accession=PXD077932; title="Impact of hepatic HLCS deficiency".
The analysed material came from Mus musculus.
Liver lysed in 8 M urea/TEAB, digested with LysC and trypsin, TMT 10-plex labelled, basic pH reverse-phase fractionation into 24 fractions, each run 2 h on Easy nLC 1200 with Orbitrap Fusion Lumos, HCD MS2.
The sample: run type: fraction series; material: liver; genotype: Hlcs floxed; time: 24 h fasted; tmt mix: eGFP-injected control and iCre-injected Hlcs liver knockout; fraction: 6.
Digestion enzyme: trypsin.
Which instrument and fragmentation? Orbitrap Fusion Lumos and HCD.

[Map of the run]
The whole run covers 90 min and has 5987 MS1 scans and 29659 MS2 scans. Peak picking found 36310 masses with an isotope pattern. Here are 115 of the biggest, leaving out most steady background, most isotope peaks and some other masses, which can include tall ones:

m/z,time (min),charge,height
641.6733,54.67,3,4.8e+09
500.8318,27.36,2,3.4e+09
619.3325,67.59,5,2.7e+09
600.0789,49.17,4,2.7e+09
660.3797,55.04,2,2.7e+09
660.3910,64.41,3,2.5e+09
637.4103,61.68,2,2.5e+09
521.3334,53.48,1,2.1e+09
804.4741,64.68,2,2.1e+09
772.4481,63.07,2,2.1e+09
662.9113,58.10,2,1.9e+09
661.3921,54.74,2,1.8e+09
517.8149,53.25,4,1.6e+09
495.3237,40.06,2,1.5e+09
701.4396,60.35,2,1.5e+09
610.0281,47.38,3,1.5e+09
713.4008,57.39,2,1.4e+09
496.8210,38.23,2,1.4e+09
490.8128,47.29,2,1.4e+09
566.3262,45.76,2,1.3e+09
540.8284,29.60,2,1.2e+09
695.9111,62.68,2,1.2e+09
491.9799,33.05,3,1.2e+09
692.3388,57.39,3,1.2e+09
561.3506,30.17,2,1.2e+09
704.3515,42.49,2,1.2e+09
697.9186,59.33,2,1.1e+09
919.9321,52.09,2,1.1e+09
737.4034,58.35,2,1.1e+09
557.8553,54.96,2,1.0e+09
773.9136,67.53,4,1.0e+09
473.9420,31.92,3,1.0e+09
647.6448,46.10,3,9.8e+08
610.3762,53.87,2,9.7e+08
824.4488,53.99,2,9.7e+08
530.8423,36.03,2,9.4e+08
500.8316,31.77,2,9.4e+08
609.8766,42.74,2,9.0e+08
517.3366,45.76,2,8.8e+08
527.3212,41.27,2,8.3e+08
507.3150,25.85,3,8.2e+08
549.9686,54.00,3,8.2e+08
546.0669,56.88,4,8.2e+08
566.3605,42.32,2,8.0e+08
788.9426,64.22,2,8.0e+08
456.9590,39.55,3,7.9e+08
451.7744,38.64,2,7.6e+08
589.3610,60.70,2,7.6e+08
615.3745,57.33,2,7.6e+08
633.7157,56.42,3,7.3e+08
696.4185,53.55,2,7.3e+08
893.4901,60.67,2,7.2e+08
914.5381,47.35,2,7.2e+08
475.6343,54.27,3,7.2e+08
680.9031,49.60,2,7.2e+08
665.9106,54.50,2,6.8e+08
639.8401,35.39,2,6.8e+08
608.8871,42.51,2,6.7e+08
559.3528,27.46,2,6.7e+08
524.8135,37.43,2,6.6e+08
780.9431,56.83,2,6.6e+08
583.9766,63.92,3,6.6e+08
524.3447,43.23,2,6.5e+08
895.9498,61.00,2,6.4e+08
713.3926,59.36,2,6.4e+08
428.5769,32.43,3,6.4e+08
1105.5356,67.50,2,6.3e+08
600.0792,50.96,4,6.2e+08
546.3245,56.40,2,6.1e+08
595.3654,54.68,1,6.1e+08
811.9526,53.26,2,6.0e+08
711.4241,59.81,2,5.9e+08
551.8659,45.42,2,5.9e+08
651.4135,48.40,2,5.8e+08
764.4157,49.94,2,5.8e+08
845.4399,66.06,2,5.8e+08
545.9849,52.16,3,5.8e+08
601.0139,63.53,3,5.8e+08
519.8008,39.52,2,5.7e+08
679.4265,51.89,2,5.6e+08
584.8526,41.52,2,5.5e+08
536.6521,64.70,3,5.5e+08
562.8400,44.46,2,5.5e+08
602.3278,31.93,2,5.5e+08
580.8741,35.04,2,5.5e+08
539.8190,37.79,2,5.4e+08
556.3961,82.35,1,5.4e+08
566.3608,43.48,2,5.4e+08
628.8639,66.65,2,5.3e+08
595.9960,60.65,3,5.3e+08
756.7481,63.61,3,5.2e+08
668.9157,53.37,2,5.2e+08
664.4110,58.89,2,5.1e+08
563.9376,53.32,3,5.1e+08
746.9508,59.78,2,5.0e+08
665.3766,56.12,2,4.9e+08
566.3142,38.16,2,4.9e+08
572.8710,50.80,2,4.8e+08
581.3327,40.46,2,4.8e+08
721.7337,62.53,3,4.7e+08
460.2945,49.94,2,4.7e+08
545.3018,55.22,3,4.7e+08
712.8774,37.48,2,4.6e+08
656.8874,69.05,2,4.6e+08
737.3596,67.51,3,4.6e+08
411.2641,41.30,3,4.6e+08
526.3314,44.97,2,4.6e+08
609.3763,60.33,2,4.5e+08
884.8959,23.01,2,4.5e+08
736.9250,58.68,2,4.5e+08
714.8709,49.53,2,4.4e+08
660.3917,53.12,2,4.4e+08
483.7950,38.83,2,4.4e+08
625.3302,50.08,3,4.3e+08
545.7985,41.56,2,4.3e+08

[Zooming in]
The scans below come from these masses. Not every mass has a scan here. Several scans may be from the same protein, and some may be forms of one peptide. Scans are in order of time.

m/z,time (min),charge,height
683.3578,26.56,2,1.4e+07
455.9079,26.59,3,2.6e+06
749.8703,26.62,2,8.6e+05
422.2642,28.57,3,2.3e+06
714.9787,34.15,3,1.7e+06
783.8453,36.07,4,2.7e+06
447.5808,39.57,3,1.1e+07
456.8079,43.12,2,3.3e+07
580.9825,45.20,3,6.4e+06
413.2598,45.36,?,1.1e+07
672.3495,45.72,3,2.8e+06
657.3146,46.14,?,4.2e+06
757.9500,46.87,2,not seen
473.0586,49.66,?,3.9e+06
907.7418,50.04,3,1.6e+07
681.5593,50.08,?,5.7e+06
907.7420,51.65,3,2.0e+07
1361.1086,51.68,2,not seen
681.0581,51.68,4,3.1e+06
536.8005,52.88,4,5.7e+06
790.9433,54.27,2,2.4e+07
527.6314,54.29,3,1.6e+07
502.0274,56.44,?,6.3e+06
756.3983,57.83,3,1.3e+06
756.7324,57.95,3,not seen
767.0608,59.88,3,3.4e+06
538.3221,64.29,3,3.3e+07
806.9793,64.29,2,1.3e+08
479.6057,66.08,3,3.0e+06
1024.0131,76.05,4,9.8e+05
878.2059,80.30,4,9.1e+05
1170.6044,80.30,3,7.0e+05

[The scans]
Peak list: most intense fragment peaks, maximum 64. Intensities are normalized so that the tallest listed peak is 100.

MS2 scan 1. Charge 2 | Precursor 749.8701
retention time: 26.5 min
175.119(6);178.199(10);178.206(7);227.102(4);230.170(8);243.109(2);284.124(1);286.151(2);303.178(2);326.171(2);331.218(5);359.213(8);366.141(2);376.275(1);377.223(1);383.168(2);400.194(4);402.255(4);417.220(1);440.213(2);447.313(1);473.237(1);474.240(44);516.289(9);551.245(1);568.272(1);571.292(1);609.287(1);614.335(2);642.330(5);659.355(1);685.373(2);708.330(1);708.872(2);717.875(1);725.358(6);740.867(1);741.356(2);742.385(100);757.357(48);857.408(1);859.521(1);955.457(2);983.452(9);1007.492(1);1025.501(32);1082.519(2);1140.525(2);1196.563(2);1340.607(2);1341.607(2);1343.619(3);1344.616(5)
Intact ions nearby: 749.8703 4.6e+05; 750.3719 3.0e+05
Identified fragments:
175.119: y1
227.102: int(PE)
230.170: intact tag
243.109: int(NQ)
284.124: int(DPA)
286.151: y2-NH3
303.178: y2
326.171: int(PEV)
331.218: a1
359.213: b1
400.194: y3-NH3
417.220: y3
440.213: int(PEVN)
474.240: b2
516.289: y4
568.272: int(PEVNQ)
571.292: b3
609.287: int(PADPEV)
614.335: a4
642.330: b4
725.358: y6-NH3
740.867: parent-H2O++
741.356: parent-NH3++
742.385: y6
757.357: b5
857.408: y7
955.457: a7
983.452: b7
1007.492: y9-H2O
1025.501: y9
1082.519: b8
1140.525: y10
1196.563: b9
Best match: [+229.1629]-EDPADPEVNQR (0.99)
From: KN motif and ankyrin repeat domain-containing protein 2 (Kank2, Q8BX02)

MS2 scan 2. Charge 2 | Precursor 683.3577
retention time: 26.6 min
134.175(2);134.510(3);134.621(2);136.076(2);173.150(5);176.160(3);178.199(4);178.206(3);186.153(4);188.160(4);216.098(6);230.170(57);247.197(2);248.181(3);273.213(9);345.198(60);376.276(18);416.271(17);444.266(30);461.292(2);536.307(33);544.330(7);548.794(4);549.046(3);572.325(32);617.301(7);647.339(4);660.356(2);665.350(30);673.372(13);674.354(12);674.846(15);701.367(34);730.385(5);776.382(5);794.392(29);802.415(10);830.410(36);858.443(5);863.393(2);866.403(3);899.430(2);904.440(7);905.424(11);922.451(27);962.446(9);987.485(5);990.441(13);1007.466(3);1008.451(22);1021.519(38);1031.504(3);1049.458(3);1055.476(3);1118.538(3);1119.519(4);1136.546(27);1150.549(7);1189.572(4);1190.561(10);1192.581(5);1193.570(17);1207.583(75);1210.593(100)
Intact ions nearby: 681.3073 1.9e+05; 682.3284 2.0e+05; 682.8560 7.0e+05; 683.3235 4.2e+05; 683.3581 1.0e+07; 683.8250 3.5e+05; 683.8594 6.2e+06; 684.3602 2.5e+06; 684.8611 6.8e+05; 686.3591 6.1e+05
Identified fragments:
230.170: intact tag
345.198: b1
376.276: y1
416.271: a2
444.266: b2
536.307: y2
544.330: a3
572.325: b3
647.339: y3-H2O
665.350: y3
673.372: a4
674.354: parent-H2O++
674.846: parent-NH3++
701.367: b4
776.382: y4-H2O
794.392: y4
802.415: a5
830.410: b5
904.440: y5-H2O
905.424: y5-NH3
922.451: y5
962.446: a6
990.441: b6
1021.519: y6
Best match: [+229.1629]-DVQEEC[+57.0215]K[+229.1629] (0.99)
From: Oxaloacetate tautomerase FAHD1, mitochondrial (Fahd1, Q8R0F8)

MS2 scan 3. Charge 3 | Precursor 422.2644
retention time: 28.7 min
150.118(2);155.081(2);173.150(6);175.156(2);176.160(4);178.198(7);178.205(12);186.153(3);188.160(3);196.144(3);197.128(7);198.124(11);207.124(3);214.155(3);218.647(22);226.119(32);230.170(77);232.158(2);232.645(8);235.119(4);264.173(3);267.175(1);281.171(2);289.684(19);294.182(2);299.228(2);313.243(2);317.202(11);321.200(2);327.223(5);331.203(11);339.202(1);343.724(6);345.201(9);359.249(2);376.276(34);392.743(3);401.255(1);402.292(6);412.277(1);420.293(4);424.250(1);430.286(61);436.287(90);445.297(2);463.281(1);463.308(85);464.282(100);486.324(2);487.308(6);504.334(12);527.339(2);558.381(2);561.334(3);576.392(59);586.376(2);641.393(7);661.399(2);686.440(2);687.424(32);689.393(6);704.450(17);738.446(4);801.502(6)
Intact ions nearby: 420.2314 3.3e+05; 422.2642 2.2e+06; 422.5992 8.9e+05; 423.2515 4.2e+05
Identified fragments:
198.124: int(PQ-CO)
207.124: int(HP-CO)
226.119: int(PQ)
230.170: intact tag
232.158: y2++
232.645: b2++
235.119: int(HP)
281.171: b3++
299.228: a1
327.223: b1
339.202: int(PQI)
343.724: y4-H2O++
345.201: b4++
359.249: y1-NH3
376.276: y1
401.255: y5++
436.287: a2
445.297: y2-H2O
463.308: y2
464.282: b2
558.381: y3-H2O
561.334: b3
576.392: y3
661.399: a4
686.440: y4-H2O
687.424: y4-NH3
689.393: b4
704.450: y4
801.502: y5
Best match: [+229.1629]-PHPQISK[+229.1629] (0.99)
From: Phosphatidylinositol-3-phosphatase SAC1 (Sacm1l, Q9EP69)

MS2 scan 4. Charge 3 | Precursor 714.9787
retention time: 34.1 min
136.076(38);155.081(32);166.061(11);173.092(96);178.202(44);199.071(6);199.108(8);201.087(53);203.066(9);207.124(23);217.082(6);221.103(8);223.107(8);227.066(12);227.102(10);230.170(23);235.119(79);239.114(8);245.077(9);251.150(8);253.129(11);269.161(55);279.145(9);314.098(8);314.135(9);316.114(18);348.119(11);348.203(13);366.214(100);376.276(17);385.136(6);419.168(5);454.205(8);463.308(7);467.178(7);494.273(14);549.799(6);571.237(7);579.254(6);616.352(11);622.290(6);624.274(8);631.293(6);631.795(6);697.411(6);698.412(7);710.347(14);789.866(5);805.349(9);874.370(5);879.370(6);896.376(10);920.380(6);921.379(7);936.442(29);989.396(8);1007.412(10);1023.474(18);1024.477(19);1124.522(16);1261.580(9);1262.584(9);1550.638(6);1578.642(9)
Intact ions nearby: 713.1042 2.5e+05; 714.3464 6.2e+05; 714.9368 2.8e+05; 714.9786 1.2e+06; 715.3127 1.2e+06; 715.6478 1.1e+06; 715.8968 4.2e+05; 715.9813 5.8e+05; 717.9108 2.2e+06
Identified fragments:
136.076: imm(Y)
173.092: a2
199.071: int(ES-H2O)
199.108: int(PE-CO)
201.087: b2
203.066: int(DS)
207.124: int(PH-CO)
217.082: int(ES)
221.103: int(HT-H2O)
227.066: int(ED-H2O)
227.102: int(PE)
235.119: int(PH)
239.114: int(HT)
245.077: int(ED)
251.150: y2-H2O
269.161: y2
314.135: int(SPE)
316.114: b3
348.203: y3-H2O
366.214: y3
385.136: b4-H2O
454.205: int(TSQH)
467.178: int(DSYT)
494.273: y5
571.237: int(PESEGA)
622.290: y12-H2O++
631.293: y12++
631.795: y12++ isotope
710.347: y7
936.442: y9
1023.474: y10
1024.477: y10 isotope
1124.522: y11
1261.580: y12
1262.584: y12 isotope
Best match: AEDSYTSQHTSPESEGAPHL (0.99)
From: Epidermal growth factor receptor kinase substrate 8-like protein 2 (Eps8l2, Q99K30)

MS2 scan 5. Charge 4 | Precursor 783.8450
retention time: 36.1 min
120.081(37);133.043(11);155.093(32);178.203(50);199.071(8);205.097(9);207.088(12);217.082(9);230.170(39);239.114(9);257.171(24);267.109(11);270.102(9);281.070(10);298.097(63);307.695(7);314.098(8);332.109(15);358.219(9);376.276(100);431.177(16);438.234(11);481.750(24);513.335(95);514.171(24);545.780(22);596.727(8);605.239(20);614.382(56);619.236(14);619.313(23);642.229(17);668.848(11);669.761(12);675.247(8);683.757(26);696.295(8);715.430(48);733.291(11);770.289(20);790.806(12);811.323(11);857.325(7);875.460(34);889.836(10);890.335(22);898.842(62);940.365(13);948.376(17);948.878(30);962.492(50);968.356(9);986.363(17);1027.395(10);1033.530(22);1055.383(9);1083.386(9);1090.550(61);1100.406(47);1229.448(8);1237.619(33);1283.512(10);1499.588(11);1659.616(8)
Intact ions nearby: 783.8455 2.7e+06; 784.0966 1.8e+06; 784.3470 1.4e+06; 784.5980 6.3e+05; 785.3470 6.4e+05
Identified fragments:
120.081: imm(F)
133.043: imm(C(cam))
199.071: int(TD-H2O)
205.097: int(FG)
217.082: int(TD)
230.170: intact tag
239.114: int(TH)
257.171: y2++
267.109: int(HE)
270.102: a2
298.097: b2
307.695: y3++
314.098: int(DTD-H2O)
332.109: int(DTD)
358.219: y4++
376.276: y1
431.177: int(VDTD)
438.234: y5++
481.750: y6++
513.335: y2
514.171: b4
545.780: y8++
614.382: y3
619.236: b10++
619.313: y9++
642.229: b5
668.848: y10++
675.247: b11-NH3++
683.757: b11++
715.430: y4
733.291: b12++
770.289: b6
790.806: b13++
857.325: b7
875.460: y5
889.836: b15-H2O++
890.335: b15-NH3++
898.842: b15++
948.376: b16++
948.878: b16++ isotope
962.492: y6
968.356: b8-H2O
986.363: b8
1033.530: y7
1083.386: b9-NH3
1090.550: y8
1100.406: b9
1237.619: y9
Best match: HC[+57.0215]TDQQSENHEVDTDVFGASC[+57.0215]TTHK[+229.1629] (0.99)
From: RAB7A-interacting MON1-CCZ1 complex subunit 1 (Rimoc1, Q8BR90)

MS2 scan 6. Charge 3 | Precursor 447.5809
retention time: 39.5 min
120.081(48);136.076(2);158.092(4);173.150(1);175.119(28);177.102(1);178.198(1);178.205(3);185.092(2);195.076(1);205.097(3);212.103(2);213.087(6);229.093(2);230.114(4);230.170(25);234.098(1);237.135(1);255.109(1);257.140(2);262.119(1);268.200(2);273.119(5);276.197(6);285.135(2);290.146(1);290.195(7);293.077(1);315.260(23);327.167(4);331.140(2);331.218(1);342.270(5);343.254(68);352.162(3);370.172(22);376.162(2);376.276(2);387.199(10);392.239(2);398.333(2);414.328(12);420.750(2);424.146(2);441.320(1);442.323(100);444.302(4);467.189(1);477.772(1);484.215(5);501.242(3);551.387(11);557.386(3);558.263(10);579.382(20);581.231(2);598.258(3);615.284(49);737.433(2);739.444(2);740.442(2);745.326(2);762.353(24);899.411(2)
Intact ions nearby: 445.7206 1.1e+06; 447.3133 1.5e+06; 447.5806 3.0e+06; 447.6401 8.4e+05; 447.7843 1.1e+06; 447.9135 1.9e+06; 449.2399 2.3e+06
Identified fragments:
120.081: imm(F)
158.092: y1-NH3
175.119: y1
177.102: int(FG-CO)
185.092: int(PD-CO)
205.097: int(FG)
212.103: int(NP)
213.087: int(PD)
229.093: int(GGN)
230.170: intact tag
237.135: int(VH)
257.140: int(HF-CO)
262.119: int(FGG)
273.119: y2-NH3
285.135: int(HF)
290.146: y2
290.195: b3++
315.260: a1
343.254: b1
370.172: y3-NH3
376.162: int(FGGN)
387.199: y3
392.239: b5++
414.328: a2
420.750: b6++
442.323: b2
477.772: b7++
484.215: y4-NH3
501.242: y4
551.387: a3
558.263: y5
579.382: b3
598.258: y6-NH3
615.284: y6
745.326: y7-NH3
762.353: y7
899.411: y8
Best match: [+229.1629]-IVHFGGNPDR (0.99)
From: Pyrethroid hydrolase Ces2e (Ces2e, Q8BK48)

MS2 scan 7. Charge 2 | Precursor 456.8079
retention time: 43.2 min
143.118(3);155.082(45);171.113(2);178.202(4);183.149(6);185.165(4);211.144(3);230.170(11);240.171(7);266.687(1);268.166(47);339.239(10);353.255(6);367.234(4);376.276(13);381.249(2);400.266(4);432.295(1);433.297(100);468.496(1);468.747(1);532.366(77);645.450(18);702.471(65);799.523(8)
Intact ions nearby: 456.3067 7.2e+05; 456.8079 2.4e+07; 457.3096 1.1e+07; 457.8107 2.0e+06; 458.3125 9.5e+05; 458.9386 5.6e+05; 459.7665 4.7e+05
Identified fragments:
143.118: int(GL-CO)
155.082: int(PG)
171.113: int(GL)
183.149: a2
211.144: b2
230.170: intact tag
240.171: a3
268.166: b3
353.255: a4
367.234: int(PGLV)
376.276: y1
381.249: b4
400.266: y6++
433.297: y2
532.366: y3
645.450: y4
702.471: y5
799.523: y6
Best match: IPGLVGK[+229.1629] (0.99)
From: Cytochrome P450 (Cyp2d22, Q9JKY7)

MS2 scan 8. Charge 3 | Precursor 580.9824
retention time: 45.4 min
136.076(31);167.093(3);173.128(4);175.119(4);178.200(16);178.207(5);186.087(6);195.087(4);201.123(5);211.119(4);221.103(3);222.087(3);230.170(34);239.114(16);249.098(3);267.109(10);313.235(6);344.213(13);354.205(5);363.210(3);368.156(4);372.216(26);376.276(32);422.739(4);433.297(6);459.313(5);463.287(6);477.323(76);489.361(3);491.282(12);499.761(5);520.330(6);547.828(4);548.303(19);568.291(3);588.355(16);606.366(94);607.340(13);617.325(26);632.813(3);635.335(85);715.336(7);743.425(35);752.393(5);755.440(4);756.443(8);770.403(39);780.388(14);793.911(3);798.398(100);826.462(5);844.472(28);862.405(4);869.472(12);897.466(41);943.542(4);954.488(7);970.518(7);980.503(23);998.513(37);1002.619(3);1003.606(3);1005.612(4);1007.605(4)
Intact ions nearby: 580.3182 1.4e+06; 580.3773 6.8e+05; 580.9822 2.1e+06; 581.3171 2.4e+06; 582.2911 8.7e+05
Identified fragments:
136.076: imm(Y)
173.128: int(VT-CO)
201.123: int(VT)
211.119: int(TH-CO)
221.103: int(TH-H2O)
230.170: intact tag
239.114: int(TH)
249.098: int(HE-H2O)
267.109: int(HE)
344.213: b1
363.210: y4-H2O++
368.156: int(THE)
372.216: y4++
376.276: y1
422.739: y5++
459.313: y2-H2O
463.287: a2
477.323: y2
491.282: b2
548.303: b3
568.291: b8++
588.355: y3-H2O
606.366: y3
607.340: a4
617.325: b4-H2O
632.813: b9++
635.335: b4
743.425: y4
770.403: a5
780.388: b5-H2O
798.398: b5
826.462: y5-H2O
844.472: y5
869.472: a6
897.466: b6
943.542: y6
970.518: a7
980.503: b7-H2O
998.513: b7
Best match: [+229.1629]-NFGSYVTHETK[+229.1629] (0.99)
From: Dynein light chain 1, cytoplasmic (Dynll1, P63168) (or a close relative)

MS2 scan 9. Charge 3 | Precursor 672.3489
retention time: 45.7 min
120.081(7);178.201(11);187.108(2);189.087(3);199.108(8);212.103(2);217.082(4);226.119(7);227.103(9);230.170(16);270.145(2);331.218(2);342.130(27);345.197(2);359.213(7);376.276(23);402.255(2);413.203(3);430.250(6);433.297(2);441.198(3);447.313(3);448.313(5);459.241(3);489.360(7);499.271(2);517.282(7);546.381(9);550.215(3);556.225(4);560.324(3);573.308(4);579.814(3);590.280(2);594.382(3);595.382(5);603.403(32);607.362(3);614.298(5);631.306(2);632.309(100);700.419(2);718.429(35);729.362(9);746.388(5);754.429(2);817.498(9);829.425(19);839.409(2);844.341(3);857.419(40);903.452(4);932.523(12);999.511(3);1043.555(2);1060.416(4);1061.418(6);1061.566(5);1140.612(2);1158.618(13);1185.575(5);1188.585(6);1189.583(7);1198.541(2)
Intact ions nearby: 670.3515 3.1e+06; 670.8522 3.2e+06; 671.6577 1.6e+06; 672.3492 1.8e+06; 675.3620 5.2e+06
Identified fragments:
199.108: int(PE-CO)
226.119: int(PQ)
227.103: int(PE)
230.170: intact tag
331.218: a1
342.130: int(PED)
359.213: b1
376.276: y1
402.255: a2
430.250: b2
441.198: int(PEDV)
489.360: y2
499.271: b3-H2O
517.282: b3
546.381: y3
556.225: int(PEDVD)
579.814: y9++
603.403: y4
614.298: b4-H2O
632.309: b4
700.419: y5-H2O
718.429: y5
729.362: b5
817.498: y6
829.425: a6
839.409: b6-H2O
857.419: b6
932.523: y7
1043.555: y8-H2O
1061.566: y8
1140.612: y9-H2O
1158.618: y9
1198.541: b9
Best match: [+229.1629]-EASDPQPEDVDGGLK[+229.1629] (0.99)
From: F-actin-capping protein subunit alpha-1 (Capza1, P47753)

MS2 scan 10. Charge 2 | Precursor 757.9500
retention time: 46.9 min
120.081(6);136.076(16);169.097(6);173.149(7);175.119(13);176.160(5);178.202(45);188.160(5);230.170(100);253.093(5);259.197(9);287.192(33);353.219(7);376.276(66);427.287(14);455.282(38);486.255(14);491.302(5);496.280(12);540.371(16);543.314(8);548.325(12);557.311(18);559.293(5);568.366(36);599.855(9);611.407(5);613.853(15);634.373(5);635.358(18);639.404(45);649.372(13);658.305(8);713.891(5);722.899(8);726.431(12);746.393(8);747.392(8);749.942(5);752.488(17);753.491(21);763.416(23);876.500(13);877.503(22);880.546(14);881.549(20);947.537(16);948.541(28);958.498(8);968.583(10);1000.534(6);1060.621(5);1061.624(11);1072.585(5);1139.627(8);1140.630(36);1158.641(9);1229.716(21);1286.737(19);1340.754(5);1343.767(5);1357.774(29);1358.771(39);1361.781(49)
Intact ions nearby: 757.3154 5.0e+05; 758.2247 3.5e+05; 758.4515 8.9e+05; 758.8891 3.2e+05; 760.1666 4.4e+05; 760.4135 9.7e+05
Identified fragments:
230.170: intact tag
259.197: a1
287.192: b1
353.219: int(PALA)
376.276: y1
427.287: a3
455.282: b3
491.302: y2
540.371: a4
548.325: y3
568.366: b4
611.407: a5
635.358: y4
639.404: b5
746.393: y5-NH3
752.488: b6
763.416: y5
876.500: y6
880.546: b7
947.537: y7
1060.621: y8
1139.627: b10
Best match: [+229.1629]-GPALAIQSGDK[+229.1629] (0.99)
From: RNA-binding protein 14 (Rbm14, Q8C2Q3)

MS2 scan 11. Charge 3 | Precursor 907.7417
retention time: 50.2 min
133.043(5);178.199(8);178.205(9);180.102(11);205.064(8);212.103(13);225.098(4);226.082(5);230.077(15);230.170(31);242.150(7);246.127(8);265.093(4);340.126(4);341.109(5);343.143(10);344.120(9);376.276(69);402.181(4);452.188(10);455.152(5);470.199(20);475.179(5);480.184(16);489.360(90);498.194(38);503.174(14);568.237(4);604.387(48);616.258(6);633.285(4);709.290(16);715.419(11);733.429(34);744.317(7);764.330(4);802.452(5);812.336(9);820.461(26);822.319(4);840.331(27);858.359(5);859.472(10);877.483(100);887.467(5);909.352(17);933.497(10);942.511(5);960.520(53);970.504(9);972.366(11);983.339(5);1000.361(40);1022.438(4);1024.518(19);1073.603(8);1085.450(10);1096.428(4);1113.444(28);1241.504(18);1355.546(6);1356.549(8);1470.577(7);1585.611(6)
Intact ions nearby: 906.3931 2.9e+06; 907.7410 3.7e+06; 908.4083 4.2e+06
Identified fragments:
133.043: imm(C(cam))
205.064: int(M[+15.9949]G)
212.103: int(PN)
225.098: int(SH)
230.077: int(ND)
230.170: intact tag
242.150: int(LQ)
343.143: int(PNM)
344.120: int(NDN)
376.276: y1
402.181: int(C[+57.0215]LQ)
470.199: a5
480.184: b5-H2O
489.360: y2
498.194: b5
503.174: int(PNMC[+57.0215])
604.387: y3
616.258: int(PNMC[+57.0215]L)
709.290: b7
715.419: y4-H2O
733.429: y4
744.317: int(PNMC[+57.0215]LQ)
802.452: y5-H2O
812.336: a8
820.461: y5
822.319: b8-H2O
840.331: b8
859.472: y6-H2O
877.483: y6
960.520: y7-CH4SO
972.366: a9
983.339: b9-NH3
1000.361: b9
1024.518: y7
1073.603: y8-CH4SO
1085.450: a10
1096.428: b10-NH3
1113.444: b10
1241.504: b11
1355.546: b12
1356.549: b12 isotope
1470.577: b13
Best match: DGTSHPNMC[+57.0215]LQNDNLM[+15.9949]GSEDLK[+229.1629] (0.99)
From: Pyrethroid hydrolase Ces2e (Ces2e, Q8BK48)

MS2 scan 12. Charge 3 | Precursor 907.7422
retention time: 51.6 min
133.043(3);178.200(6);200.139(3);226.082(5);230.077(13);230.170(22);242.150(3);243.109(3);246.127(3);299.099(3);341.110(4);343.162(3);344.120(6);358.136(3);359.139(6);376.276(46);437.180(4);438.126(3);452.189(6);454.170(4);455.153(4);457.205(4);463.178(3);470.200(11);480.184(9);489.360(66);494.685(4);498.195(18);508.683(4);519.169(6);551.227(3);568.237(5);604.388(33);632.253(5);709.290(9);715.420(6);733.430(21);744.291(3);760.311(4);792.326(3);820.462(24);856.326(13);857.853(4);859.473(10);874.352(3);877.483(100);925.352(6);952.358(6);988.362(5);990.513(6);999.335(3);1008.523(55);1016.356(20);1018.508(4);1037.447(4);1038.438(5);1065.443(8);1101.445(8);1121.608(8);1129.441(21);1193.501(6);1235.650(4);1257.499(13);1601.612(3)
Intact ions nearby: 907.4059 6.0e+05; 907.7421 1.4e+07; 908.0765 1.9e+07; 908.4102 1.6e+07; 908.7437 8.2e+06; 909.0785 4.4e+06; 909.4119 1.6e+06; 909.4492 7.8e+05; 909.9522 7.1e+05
Same precursor as scan 11. A modification may sit on another residue here, which would move the fragments between the two sites. Shared peaks include scan 11's b5, b7, y1, y2, y3, y4, y5 and y6.
Identified fragments:
133.043: imm(C(cam))
230.077: int(ND)
230.170: intact tag
242.150: int(LQ)
243.109: int(QN)
343.162: int(DNL)
344.120: int(NDN)
358.136: int(QND)
359.139: int(PNM[+15.9949])
376.276: y1
457.205: int(NDNL)
470.200: a5
480.184: b5-H2O
489.360: y2
498.195: b5
508.683: b9++
519.169: int(PNM[+15.9949]C[+57.0215])
604.388: y3
632.253: int(PNM[+15.9949]C[+57.0215]L)
709.290: b7
715.420: y4-H2O
733.430: y4
760.311: int(PNM[+15.9949]C[+57.0215]LQ)
792.326: b8-CH4SO
820.462: y5
856.326: b8
859.473: y6-H2O
877.483: y6
952.358: b9-CH4SO
988.362: a9
990.513: y7-H2O
999.335: b9-NH3
1008.523: y7
1016.356: b9
1065.443: b10-CH4SO
1101.445: a10
1121.608: y8
1129.441: b10
1193.501: b11-CH4SO
1235.650: y9
1257.499: b11
Best match: DGTSHPNM[+15.9949]C[+57.0215]LQNDNLMGSEDLK[+229.1629] (0.99)
From: Pyrethroid hydrolase Ces2e (Ces2e, Q8BK48)

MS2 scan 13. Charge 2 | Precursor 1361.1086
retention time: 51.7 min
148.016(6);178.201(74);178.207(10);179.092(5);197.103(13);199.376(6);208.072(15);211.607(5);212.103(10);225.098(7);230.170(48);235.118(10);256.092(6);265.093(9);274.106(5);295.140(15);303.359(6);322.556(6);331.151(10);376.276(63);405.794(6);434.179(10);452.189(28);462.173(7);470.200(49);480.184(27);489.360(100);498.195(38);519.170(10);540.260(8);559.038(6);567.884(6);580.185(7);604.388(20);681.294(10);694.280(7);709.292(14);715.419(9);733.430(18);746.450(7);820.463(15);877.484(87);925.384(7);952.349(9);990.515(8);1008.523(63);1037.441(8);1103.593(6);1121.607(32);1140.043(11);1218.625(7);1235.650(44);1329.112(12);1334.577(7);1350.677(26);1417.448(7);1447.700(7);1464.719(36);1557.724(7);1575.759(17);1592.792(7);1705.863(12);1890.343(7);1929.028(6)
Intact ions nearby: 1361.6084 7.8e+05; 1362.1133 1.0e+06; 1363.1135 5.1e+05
Same neutral mass as scan 11, in a different charge state. A modification may sit on another residue here, which would move the fragments between the two sites. The peaks in common include that scan's b5, b7, y1, y2, y3, y4, y5 and y6.
Identified fragments:
197.103: int(SH-CO)
212.103: int(PN)
225.098: int(SH)
230.170: intact tag
235.118: int(HP)
256.092: b3-H2O
274.106: b3
376.276: y1
470.200: a5
480.184: b5-H2O
489.360: y2
498.195: b5
519.170: int(PNM[+15.9949]C[+57.0215])
604.388: y3
681.294: a7
709.292: b7
715.419: y4-H2O
733.430: y4
820.463: y5
877.484: y6
990.515: y7-H2O
1008.523: y7
1103.593: y8-H2O
1121.607: y8
1218.625: y9-NH3
1235.650: y9
1329.112: parent-CH4SO++
1350.677: y10
1447.700: y11-NH3
1464.719: y11
1575.759: y12-NH3
1592.792: y12
1705.863: y13
Best match: DGTSHPNM[+15.9949]C[+57.0215]LQNDNLMGSEDLK[+229.1629] (0.99)
From: Pyrethroid hydrolase Ces2e (Ces2e, Q8BK48)

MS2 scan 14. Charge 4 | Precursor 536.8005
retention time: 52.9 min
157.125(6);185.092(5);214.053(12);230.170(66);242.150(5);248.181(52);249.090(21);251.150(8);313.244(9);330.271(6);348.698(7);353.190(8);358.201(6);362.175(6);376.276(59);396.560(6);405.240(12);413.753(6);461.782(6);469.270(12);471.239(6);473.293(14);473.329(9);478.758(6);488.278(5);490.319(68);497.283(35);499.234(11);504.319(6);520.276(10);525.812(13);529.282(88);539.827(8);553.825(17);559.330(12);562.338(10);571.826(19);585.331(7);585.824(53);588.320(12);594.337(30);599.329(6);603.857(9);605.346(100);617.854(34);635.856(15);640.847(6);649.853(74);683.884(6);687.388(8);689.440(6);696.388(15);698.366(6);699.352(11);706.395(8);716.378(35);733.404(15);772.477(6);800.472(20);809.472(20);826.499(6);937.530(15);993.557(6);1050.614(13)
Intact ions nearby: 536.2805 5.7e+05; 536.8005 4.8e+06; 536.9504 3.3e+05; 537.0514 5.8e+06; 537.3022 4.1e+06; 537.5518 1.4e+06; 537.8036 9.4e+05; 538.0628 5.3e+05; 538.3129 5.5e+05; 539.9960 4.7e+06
Identified fragments:
230.170: intact tag
242.150: int(IQ)
251.150: int(LH)
358.201: y4-H2O++
376.276: y1
473.293: y2-NH3
490.319: y2
520.276: b7-H2O++
529.282: b7++
585.824: b8++
588.320: y3-NH3
605.346: y3
640.847: b9-H2O++
649.853: b9++
706.395: b10++
716.378: y4-NH3
733.404: y4
993.557: b7-CH4SO
Best match: [+229.1629]-TM[+15.9949]LHLTDIQLQDNK[+229.1629] (0.99)
From: Phosphatidylinositol-3-phosphatase SAC1 (Sacm1l, Q9EP69)

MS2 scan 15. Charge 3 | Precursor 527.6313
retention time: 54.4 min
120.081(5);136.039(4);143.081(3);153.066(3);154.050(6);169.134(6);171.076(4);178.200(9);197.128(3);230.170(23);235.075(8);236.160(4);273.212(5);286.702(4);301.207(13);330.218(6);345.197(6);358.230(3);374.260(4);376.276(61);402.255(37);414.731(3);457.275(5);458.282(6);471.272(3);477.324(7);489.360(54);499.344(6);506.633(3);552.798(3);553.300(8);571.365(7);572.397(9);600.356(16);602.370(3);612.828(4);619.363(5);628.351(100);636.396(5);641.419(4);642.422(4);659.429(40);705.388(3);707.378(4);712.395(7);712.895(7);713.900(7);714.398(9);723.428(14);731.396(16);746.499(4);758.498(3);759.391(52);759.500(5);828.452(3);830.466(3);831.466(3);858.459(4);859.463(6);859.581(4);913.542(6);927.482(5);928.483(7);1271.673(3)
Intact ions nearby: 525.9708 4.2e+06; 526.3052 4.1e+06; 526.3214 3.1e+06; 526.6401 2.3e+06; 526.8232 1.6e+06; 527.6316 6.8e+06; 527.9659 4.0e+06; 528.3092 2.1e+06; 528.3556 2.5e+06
Identified fragments:
230.170: intact tag
235.075: int(SM[+15.9949])
273.212: a1
301.207: b1
374.260: a2
376.276: y1
402.255: b2
489.360: y2
572.397: y3-CH4SO
600.356: a4
619.363: y3-NH3
628.351: b4
636.396: y3
659.429: y4-CH4SO
723.428: y4
731.396: a5
758.498: y5-CH4SO
759.391: b5
830.466: a6
831.466: a6 isotope
858.459: b6
927.482: b7-H2O
Best match: [+229.1629]-ATPEMVSM[+15.9949]LK[+229.1629] (0.99)
From: Glutaryl-CoA dehydrogenase, mitochondrial (Gcdh, Q60759)

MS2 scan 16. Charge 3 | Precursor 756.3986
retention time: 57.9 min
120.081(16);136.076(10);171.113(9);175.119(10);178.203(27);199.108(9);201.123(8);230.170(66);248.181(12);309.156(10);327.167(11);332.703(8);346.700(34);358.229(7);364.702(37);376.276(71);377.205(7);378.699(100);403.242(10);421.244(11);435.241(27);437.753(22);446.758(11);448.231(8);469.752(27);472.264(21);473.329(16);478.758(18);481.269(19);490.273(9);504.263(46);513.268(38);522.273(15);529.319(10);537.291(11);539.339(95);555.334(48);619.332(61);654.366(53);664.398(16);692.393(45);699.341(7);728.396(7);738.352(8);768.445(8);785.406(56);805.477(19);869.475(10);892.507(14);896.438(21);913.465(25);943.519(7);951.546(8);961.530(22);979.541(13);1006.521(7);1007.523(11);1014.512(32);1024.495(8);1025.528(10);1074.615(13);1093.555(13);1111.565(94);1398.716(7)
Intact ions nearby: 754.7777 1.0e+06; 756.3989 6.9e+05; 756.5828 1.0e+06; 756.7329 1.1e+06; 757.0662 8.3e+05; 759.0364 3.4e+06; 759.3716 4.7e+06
Identified fragments:
136.076: imm(Y)
171.113: int(PT-CO)
199.108: int(PT)
201.123: int(LS)
230.170: intact tag
309.156: int(PTQ-H2O)
327.167: int(PTQ)
376.276: y1
377.205: b1
378.699: b4++
435.241: b5++
448.231: y5-H2O++
469.752: b6-H2O++
478.758: b6++
513.268: b7-H2O++
522.273: b7++
539.339: y2
555.334: b3-CH4SO
619.332: b3
654.366: y3
692.393: b4-CH4SO
785.406: y4
805.477: b5-CH4SO
869.475: b5
892.507: b6-CH4SO
896.438: y5-NH3
913.465: y5
979.541: b7-CH4SO
1014.512: y6
1025.528: b7-H2O
1093.555: y7-H2O
1111.565: y7
1398.716: y10
Best match: [+229.1629]-M[+15.9949]LEHLSSLPTQMDYK[+229.1629] (0.99)
From: Signal peptidase complex subunit 1 (Spcs1, Q9D958)

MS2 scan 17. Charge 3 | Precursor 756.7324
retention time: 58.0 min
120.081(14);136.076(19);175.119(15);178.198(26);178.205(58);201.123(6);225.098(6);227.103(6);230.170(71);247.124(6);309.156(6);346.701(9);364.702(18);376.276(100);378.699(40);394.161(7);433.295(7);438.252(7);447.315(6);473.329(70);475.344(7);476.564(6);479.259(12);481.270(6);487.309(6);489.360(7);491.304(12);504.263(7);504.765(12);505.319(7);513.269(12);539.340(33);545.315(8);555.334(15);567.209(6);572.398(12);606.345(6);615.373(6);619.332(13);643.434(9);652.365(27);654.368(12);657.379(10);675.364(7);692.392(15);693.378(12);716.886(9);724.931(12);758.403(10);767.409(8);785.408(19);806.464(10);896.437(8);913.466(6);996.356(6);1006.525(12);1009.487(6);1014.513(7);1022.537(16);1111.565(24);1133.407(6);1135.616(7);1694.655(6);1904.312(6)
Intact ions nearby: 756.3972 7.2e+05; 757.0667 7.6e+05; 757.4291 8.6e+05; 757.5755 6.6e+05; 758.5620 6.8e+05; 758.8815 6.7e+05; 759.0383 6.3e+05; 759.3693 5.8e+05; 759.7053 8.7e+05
Identified fragments:
136.076: imm(Y)
230.170: intact tag
376.276: y1
378.699: b4++
513.269: b7-H2O++
539.340: y2
555.334: b3-CH4SO
619.332: b3
654.368: y3
692.392: b4-CH4SO
785.408: y4
896.437: y5-NH3
913.466: y5
1014.513: y6
1111.565: y7
Best match: [+229.1629]-M[+15.9949]LEHLSSLPTQMDYK[+229.1629] picked at isotope +1 (0.99)
From: Signal peptidase complex subunit 1 (Spcs1, Q9D958)

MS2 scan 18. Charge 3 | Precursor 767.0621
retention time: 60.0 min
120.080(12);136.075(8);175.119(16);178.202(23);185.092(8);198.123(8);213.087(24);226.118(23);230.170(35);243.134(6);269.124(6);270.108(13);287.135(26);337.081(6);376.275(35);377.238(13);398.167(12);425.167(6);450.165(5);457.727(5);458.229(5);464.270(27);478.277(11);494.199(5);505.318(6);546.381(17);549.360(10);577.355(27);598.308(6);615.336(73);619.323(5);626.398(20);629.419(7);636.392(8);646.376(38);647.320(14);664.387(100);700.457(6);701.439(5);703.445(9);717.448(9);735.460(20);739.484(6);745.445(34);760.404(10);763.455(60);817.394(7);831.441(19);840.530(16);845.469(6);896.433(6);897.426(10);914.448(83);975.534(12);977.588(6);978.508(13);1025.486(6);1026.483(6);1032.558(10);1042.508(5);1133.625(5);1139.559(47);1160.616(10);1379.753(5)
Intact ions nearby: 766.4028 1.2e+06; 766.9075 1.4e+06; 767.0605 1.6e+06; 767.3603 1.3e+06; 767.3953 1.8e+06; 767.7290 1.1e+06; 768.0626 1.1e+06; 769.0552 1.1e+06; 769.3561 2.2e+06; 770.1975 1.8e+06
Identified fragments:
120.080: imm(F)
175.119: y1
185.092: int(PS)
198.123: int(QP-CO)
213.087: int(PD)
226.118: int(QP)
230.170: intact tag
270.108: int(PDG)
377.238: b1
398.167: int(PDGQ)
457.727: y8++
458.229: y8++ isotope
464.270: b2
478.277: y4
494.199: int(PSDHG)
549.360: a3
577.355: b3
598.308: y5-NH3
615.336: y5
636.392: a4
646.376: b4-H2O
664.387: b4
735.460: a5
745.445: b5-H2O
763.455: b5
817.394: y7
896.433: y8-H2O
897.426: y8-NH3
914.448: y8
975.534: b7
1025.486: y9-NH3
1026.483: y9-NH3 isotope
1032.558: b8
1042.508: y9
1139.559: y10
1160.616: b9
Best match: [+229.1629]-FSISVPDGQPQPSDHGVFR (0.99)
From: Cytochrome P450 (Cyp2d22, Q9JKY7)

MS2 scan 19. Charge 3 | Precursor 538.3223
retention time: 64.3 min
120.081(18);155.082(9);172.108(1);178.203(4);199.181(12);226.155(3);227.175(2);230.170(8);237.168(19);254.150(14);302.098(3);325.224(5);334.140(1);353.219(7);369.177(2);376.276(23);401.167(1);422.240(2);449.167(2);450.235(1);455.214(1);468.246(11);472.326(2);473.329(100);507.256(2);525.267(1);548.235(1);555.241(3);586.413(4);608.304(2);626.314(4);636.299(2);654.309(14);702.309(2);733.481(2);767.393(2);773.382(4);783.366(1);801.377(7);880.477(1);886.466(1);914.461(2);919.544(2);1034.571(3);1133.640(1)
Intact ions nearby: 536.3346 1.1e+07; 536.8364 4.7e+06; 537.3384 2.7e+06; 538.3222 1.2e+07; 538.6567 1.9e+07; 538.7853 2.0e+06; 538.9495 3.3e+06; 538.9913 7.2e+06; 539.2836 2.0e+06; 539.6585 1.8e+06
Identified fragments:
120.081: imm(F)
155.082: int(PG)
199.181: a2
227.175: b2
230.170: intact tag
237.168: y2++
254.150: int(PGV)
302.098: int(DGE)
334.140: int(GEF)
353.219: int(PGVV)
376.276: y1
401.167: int(VDGE)
449.167: int(DGEF)
468.246: int(PGVVD)
473.329: y2
525.267: int(PGVVDG)
586.413: y3
733.481: y4
880.477: b9
919.544: y6
1034.571: y7
1133.640: y8
Best match: IIPGVVDGEFLPK[+229.1629] (0.99)
From: Pyrethroid hydrolase Ces2e (Ces2e, Q8BK48)

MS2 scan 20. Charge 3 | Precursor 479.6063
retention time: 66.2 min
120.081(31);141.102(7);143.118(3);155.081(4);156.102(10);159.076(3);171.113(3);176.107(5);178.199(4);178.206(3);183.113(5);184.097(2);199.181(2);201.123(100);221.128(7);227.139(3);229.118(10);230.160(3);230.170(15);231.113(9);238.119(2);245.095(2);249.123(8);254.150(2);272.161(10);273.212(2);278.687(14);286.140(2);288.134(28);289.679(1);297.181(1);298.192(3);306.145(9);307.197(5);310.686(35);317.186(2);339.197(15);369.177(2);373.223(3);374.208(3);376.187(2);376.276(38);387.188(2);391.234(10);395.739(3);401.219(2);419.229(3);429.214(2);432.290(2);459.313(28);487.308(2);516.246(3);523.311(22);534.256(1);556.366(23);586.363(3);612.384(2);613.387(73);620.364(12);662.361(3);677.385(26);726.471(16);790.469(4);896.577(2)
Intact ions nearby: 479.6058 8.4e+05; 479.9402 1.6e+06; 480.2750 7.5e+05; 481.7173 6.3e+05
Identified fragments:
120.081: imm(F)
143.118: int(GL-CO)
155.081: int(GP)
159.076: int(TG)
171.113: int(GL)
201.123: a2
221.128: int(FT-CO)
229.118: b2
230.170: intact tag
231.113: int(FT-H2O)
245.095: int(PM[+15.9949])
249.123: int(FT)
254.150: int(TGL-H2O)
272.161: int(TGL)
278.687: y3-CH4SO++
288.134: int(FTG-H2O)
306.145: int(FTG)
307.197: y4-CH4SO++
310.686: y3++
339.197: y4++
376.187: b3
376.276: y1
395.739: y5++
419.229: int(IFTG)
459.313: y2-CH4SO
516.246: b5-H2O
523.311: y2
534.256: b5
556.366: y3-CH4SO
613.387: y4-CH4SO
620.364: y3
677.385: y4
726.471: y5-CH4SO
790.469: y5
896.577: y7-CH4SO
Best match: DIFTGLIGPM[+15.9949]K[+229.1629] (0.99)
From: Ceruloplasmin (Cp, Q61147)

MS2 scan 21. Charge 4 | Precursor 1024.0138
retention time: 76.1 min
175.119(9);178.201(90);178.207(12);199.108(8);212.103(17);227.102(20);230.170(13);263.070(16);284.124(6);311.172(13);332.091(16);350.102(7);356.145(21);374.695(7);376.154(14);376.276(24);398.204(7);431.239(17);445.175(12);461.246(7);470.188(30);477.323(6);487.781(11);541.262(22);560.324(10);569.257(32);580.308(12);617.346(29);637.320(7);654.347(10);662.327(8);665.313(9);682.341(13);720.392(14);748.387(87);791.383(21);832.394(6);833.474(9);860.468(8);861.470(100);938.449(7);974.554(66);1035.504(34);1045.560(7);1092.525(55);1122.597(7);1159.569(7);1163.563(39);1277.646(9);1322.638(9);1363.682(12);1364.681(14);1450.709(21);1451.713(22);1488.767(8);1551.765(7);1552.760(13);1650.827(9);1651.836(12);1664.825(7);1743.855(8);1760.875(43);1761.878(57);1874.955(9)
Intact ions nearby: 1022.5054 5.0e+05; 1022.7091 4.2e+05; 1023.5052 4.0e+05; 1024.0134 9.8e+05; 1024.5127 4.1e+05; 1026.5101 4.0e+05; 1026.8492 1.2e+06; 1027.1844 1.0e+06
Identified fragments:
175.119: y1
199.108: int(PE-CO)
212.103: int(PN)
227.102: int(PE)
230.170: intact tag
263.070: int(M[+15.9949]D)
311.172: int(PNV)
332.091: int(M[+15.9949]DS-H2O)
350.102: int(M[+15.9949]DS)
356.145: int(PEE)
376.154: int(IM[+15.9949]D)
398.204: int(PNVS)
461.246: y4
470.188: int(PEEN)
560.324: b4
569.257: int(PEENV)
617.346: b5
682.341: y13++
720.392: a6
748.387: b6
791.383: y7
833.474: a7
861.470: b7
938.449: y8
974.554: b8
1035.504: y9
1092.525: y10
1163.563: y11
1363.682: y13
1364.681: parent+++
1450.709: y14
1451.713: y14 isotope
1551.765: b13
1552.760: b13 isotope
1650.827: b14
1651.836: b14 isotope
1743.855: y17-NH3
1760.875: y17
1761.878: y17 isotope
Best match: [+229.1629]-ASATGMIIM[+15.9949]DSVEVPEENVLPNVSSLAGPFGC[+57.0215]LNTAR picked at isotope +1 (0.90)
From: Glutaryl-CoA dehydrogenase, mitochondrial (Gcdh, Q60759)

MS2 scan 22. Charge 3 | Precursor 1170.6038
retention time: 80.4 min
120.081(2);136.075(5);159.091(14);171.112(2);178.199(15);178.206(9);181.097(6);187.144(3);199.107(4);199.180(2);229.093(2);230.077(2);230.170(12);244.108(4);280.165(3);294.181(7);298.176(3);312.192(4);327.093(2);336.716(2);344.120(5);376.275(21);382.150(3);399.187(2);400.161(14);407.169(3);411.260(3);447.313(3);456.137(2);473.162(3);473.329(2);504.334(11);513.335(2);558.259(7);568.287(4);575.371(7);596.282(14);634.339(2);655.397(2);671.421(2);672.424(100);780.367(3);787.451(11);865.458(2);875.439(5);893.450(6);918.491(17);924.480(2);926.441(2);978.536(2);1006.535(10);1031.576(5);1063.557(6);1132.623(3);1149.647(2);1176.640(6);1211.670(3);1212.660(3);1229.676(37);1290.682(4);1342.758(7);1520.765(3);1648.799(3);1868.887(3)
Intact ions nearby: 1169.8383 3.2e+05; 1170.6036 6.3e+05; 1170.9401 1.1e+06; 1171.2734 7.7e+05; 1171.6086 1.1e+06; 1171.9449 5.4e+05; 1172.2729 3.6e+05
Identified fragments:
120.081: imm(F)
136.075: imm(Y)
159.091: imm(W)
171.112: int(IG)
181.097: int(PT-H2O)
199.107: int(PT)
229.093: int(NN)
230.077: int(ND)
230.170: intact tag
244.108: int(GW)
280.165: int(PSI-H2O)
294.181: int(PVP)
298.176: int(PSI)
312.192: int(LPT)
336.716: y4++
344.120: int(NND)
376.275: y1
382.150: b3-H2O
400.161: b3
407.169: int(YGW)
411.260: int(PSII)
473.162: int(NNDE)
504.334: y2
558.259: int(PTIMD)
568.287: a5
575.371: y3
596.282: b5
655.397: y4-NH3
672.424: y4
780.367: b7
787.451: y5
865.458: a8
875.439: b8-H2O
893.450: b8
918.491: y6
978.536: a9
1006.535: b9
1031.576: y7
1063.557: b10
1132.623: y8
1176.640: b11
1211.670: y9-H2O
1212.660: y9-NH3
1229.676: y9
1290.682: b12
1342.758: y10
1648.799: b15
1868.887: b17
Best match: DFHPVPSIIGINNDEYGWILPTIMDPAQK[+229.1629] (0.99)
From: Pyrethroid hydrolase Ces2e (Ces2e, Q8BK48)

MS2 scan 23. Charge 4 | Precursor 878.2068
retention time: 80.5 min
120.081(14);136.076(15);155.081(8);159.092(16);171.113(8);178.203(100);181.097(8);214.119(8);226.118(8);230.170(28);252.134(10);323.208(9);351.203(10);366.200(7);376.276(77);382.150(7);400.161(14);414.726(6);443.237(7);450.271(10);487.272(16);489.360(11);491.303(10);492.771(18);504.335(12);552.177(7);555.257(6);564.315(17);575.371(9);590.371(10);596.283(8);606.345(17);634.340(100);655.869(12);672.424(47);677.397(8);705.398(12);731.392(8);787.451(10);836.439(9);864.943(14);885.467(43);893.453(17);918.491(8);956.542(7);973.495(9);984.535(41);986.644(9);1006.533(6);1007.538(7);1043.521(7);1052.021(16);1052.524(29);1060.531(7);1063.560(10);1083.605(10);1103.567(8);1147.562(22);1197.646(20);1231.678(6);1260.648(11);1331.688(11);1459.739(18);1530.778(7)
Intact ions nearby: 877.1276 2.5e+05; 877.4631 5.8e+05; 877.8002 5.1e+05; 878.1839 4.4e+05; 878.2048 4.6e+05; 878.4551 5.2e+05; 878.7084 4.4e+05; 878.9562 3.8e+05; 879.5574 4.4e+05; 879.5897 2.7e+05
The same neutral mass as scan 22, in a different charge state and at about the same time. The peaks in common include scan 22's b9, b10, y1, y2, y3, y4, y5 and y6.
Identified fragments:
120.081: imm(F)
136.076: imm(Y)
159.092: imm(W)
230.170: intact tag
376.276: y1
382.150: b3-H2O
400.161: b3
504.335: y2
575.371: y3
596.283: b5
672.424: y4
787.451: y5
893.453: b8
918.491: y6
1006.533: b9
1007.538: b9 isotope
1063.560: b10
Best match: DFHPVPSIIGINNDEYGWILPTIMDPAQK[+229.1629] (0.90)
From: Pyrethroid hydrolase Ces2e (Ces2e, Q8BK48)

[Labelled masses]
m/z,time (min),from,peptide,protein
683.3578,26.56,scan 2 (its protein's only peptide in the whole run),[+229.1629]-DVQEEC[+57.0215]K[+229.1629],Fahd1 (rests on one peptide)
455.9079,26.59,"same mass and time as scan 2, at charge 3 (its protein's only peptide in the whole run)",[+229.1629]-DVQEEC[+57.0215]K[+229.1629],Fahd1 (rests on one peptide)
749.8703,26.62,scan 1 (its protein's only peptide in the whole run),[+229.1629]-EDPADPEVNQR,Kank2 (rests on one peptide)
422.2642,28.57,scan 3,[+229.1629]-PHPQISK[+229.1629],Sacm1l
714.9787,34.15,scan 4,AEDSYTSQHTSPESEGAPHL,Eps8l2
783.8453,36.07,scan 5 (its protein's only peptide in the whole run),HC[+57.0215]TDQQSENHEVDTDVFGASC[+57.0215]TTHK[+229.1629],Rimoc1 (rests on one peptide)
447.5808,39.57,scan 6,[+229.1629]-IVHFGGNPDR,Ces2e
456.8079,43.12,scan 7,IPGLVGK[+229.1629],Cyp2d22
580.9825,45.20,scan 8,[+229.1629]-NFGSYVTHETK[+229.1629],Dynll1 (or a close relative)
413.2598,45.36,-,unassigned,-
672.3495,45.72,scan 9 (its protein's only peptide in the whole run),[+229.1629]-EASDPQPEDVDGGLK[+229.1629],Capza1 (rests on one peptide)
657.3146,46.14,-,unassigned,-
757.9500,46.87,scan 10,[+229.1629]-GPALAIQSGDK[+229.1629],Rbm14
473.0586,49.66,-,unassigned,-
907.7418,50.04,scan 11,DGTSHPNMC[+57.0215]LQNDNLM[+15.9949]GSEDLK[+229.1629],Ces2e
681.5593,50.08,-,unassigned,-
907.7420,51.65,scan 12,DGTSHPNM[+15.9949]C[+57.0215]LQNDNLMGSEDLK[+229.1629],Ces2e
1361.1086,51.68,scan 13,DGTSHPNM[+15.9949]C[+57.0215]LQNDNLMGSEDLK[+229.1629],Ces2e
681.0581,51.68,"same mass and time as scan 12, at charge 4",DGTSHPNM[+15.9949]C[+57.0215]LQNDNLMGSEDLK[+229.1629],Ces2e
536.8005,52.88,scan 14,[+229.1629]-TM[+15.9949]LHLTDIQLQDNK[+229.1629],Sacm1l
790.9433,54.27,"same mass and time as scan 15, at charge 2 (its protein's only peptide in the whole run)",[+229.1629]-ATPEMVSM[+15.9949]LK[+229.1629],Gcdh (rests on one peptide)
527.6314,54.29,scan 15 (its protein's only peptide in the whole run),[+229.1629]-ATPEMVSM[+15.9949]LK[+229.1629],Gcdh (rests on one peptide)
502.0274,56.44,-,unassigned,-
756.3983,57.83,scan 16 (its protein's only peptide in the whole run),[+229.1629]-M[+15.9949]LEHLSSLPTQMDYK[+229.1629],Spcs1 (rests on one peptide)
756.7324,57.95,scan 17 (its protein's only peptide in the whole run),[+229.1629]-M[+15.9949]LEHLSSLPTQMDYK[+229.1629] picked at isotope +1,Spcs1 (rests on one peptide)
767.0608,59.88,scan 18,[+229.1629]-FSISVPDGQPQPSDHGVFR,Cyp2d22
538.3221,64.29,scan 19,IIPGVVDGEFLPK[+229.1629],Ces2e
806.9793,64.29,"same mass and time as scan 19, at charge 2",IIPGVVDGEFLPK[+229.1629],Ces2e
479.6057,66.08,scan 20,DIFTGLIGPM[+15.9949]K[+229.1629],Cp
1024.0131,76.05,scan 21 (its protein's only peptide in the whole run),[+229.1629]-ASATGMIIM[+15.9949]DSVEVPEENVLPNVSSLAGPFGC[+57.0215]LNTAR picked at isotope +1,Gcdh (rests on one peptide)
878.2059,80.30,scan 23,DFHPVPSIIGINNDEYGWILPTIMDPAQK[+229.1629],Ces2e
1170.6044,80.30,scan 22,DFHPVPSIIGINNDEYGWILPTIMDPAQK[+229.1629],Ces2e

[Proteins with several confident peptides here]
- Scans 3 and 14: 2 peptides of Phosphatidylinositol-3-phosphatase SAC1 (Sacm1l, Q9EP69). These scans cover residues 103-116 and 274-280 of its 587 residues.
- Scans 6, 11, 12, 13, 19, 22 and 23: 4 peptides of Pyrethroid hydrolase Ces2e (Ces2e, Q8BK48). These scans cover residues 87-108, 212-221, 309-321 and 331-359 of its 559 residues.
- Scans 7 and 18: 2 peptides of Cytochrome P450 (Cyp2d22, Q9JKY7). These scans cover residues 236-242 and 467-485 of its 500 residues.
- Scans 15 and 21: 2 peptides of Glutaryl-CoA dehydrogenase, mitochondrial (Gcdh, Q60759). These scans cover residues 258-294 and 362-371 of its 438 residues.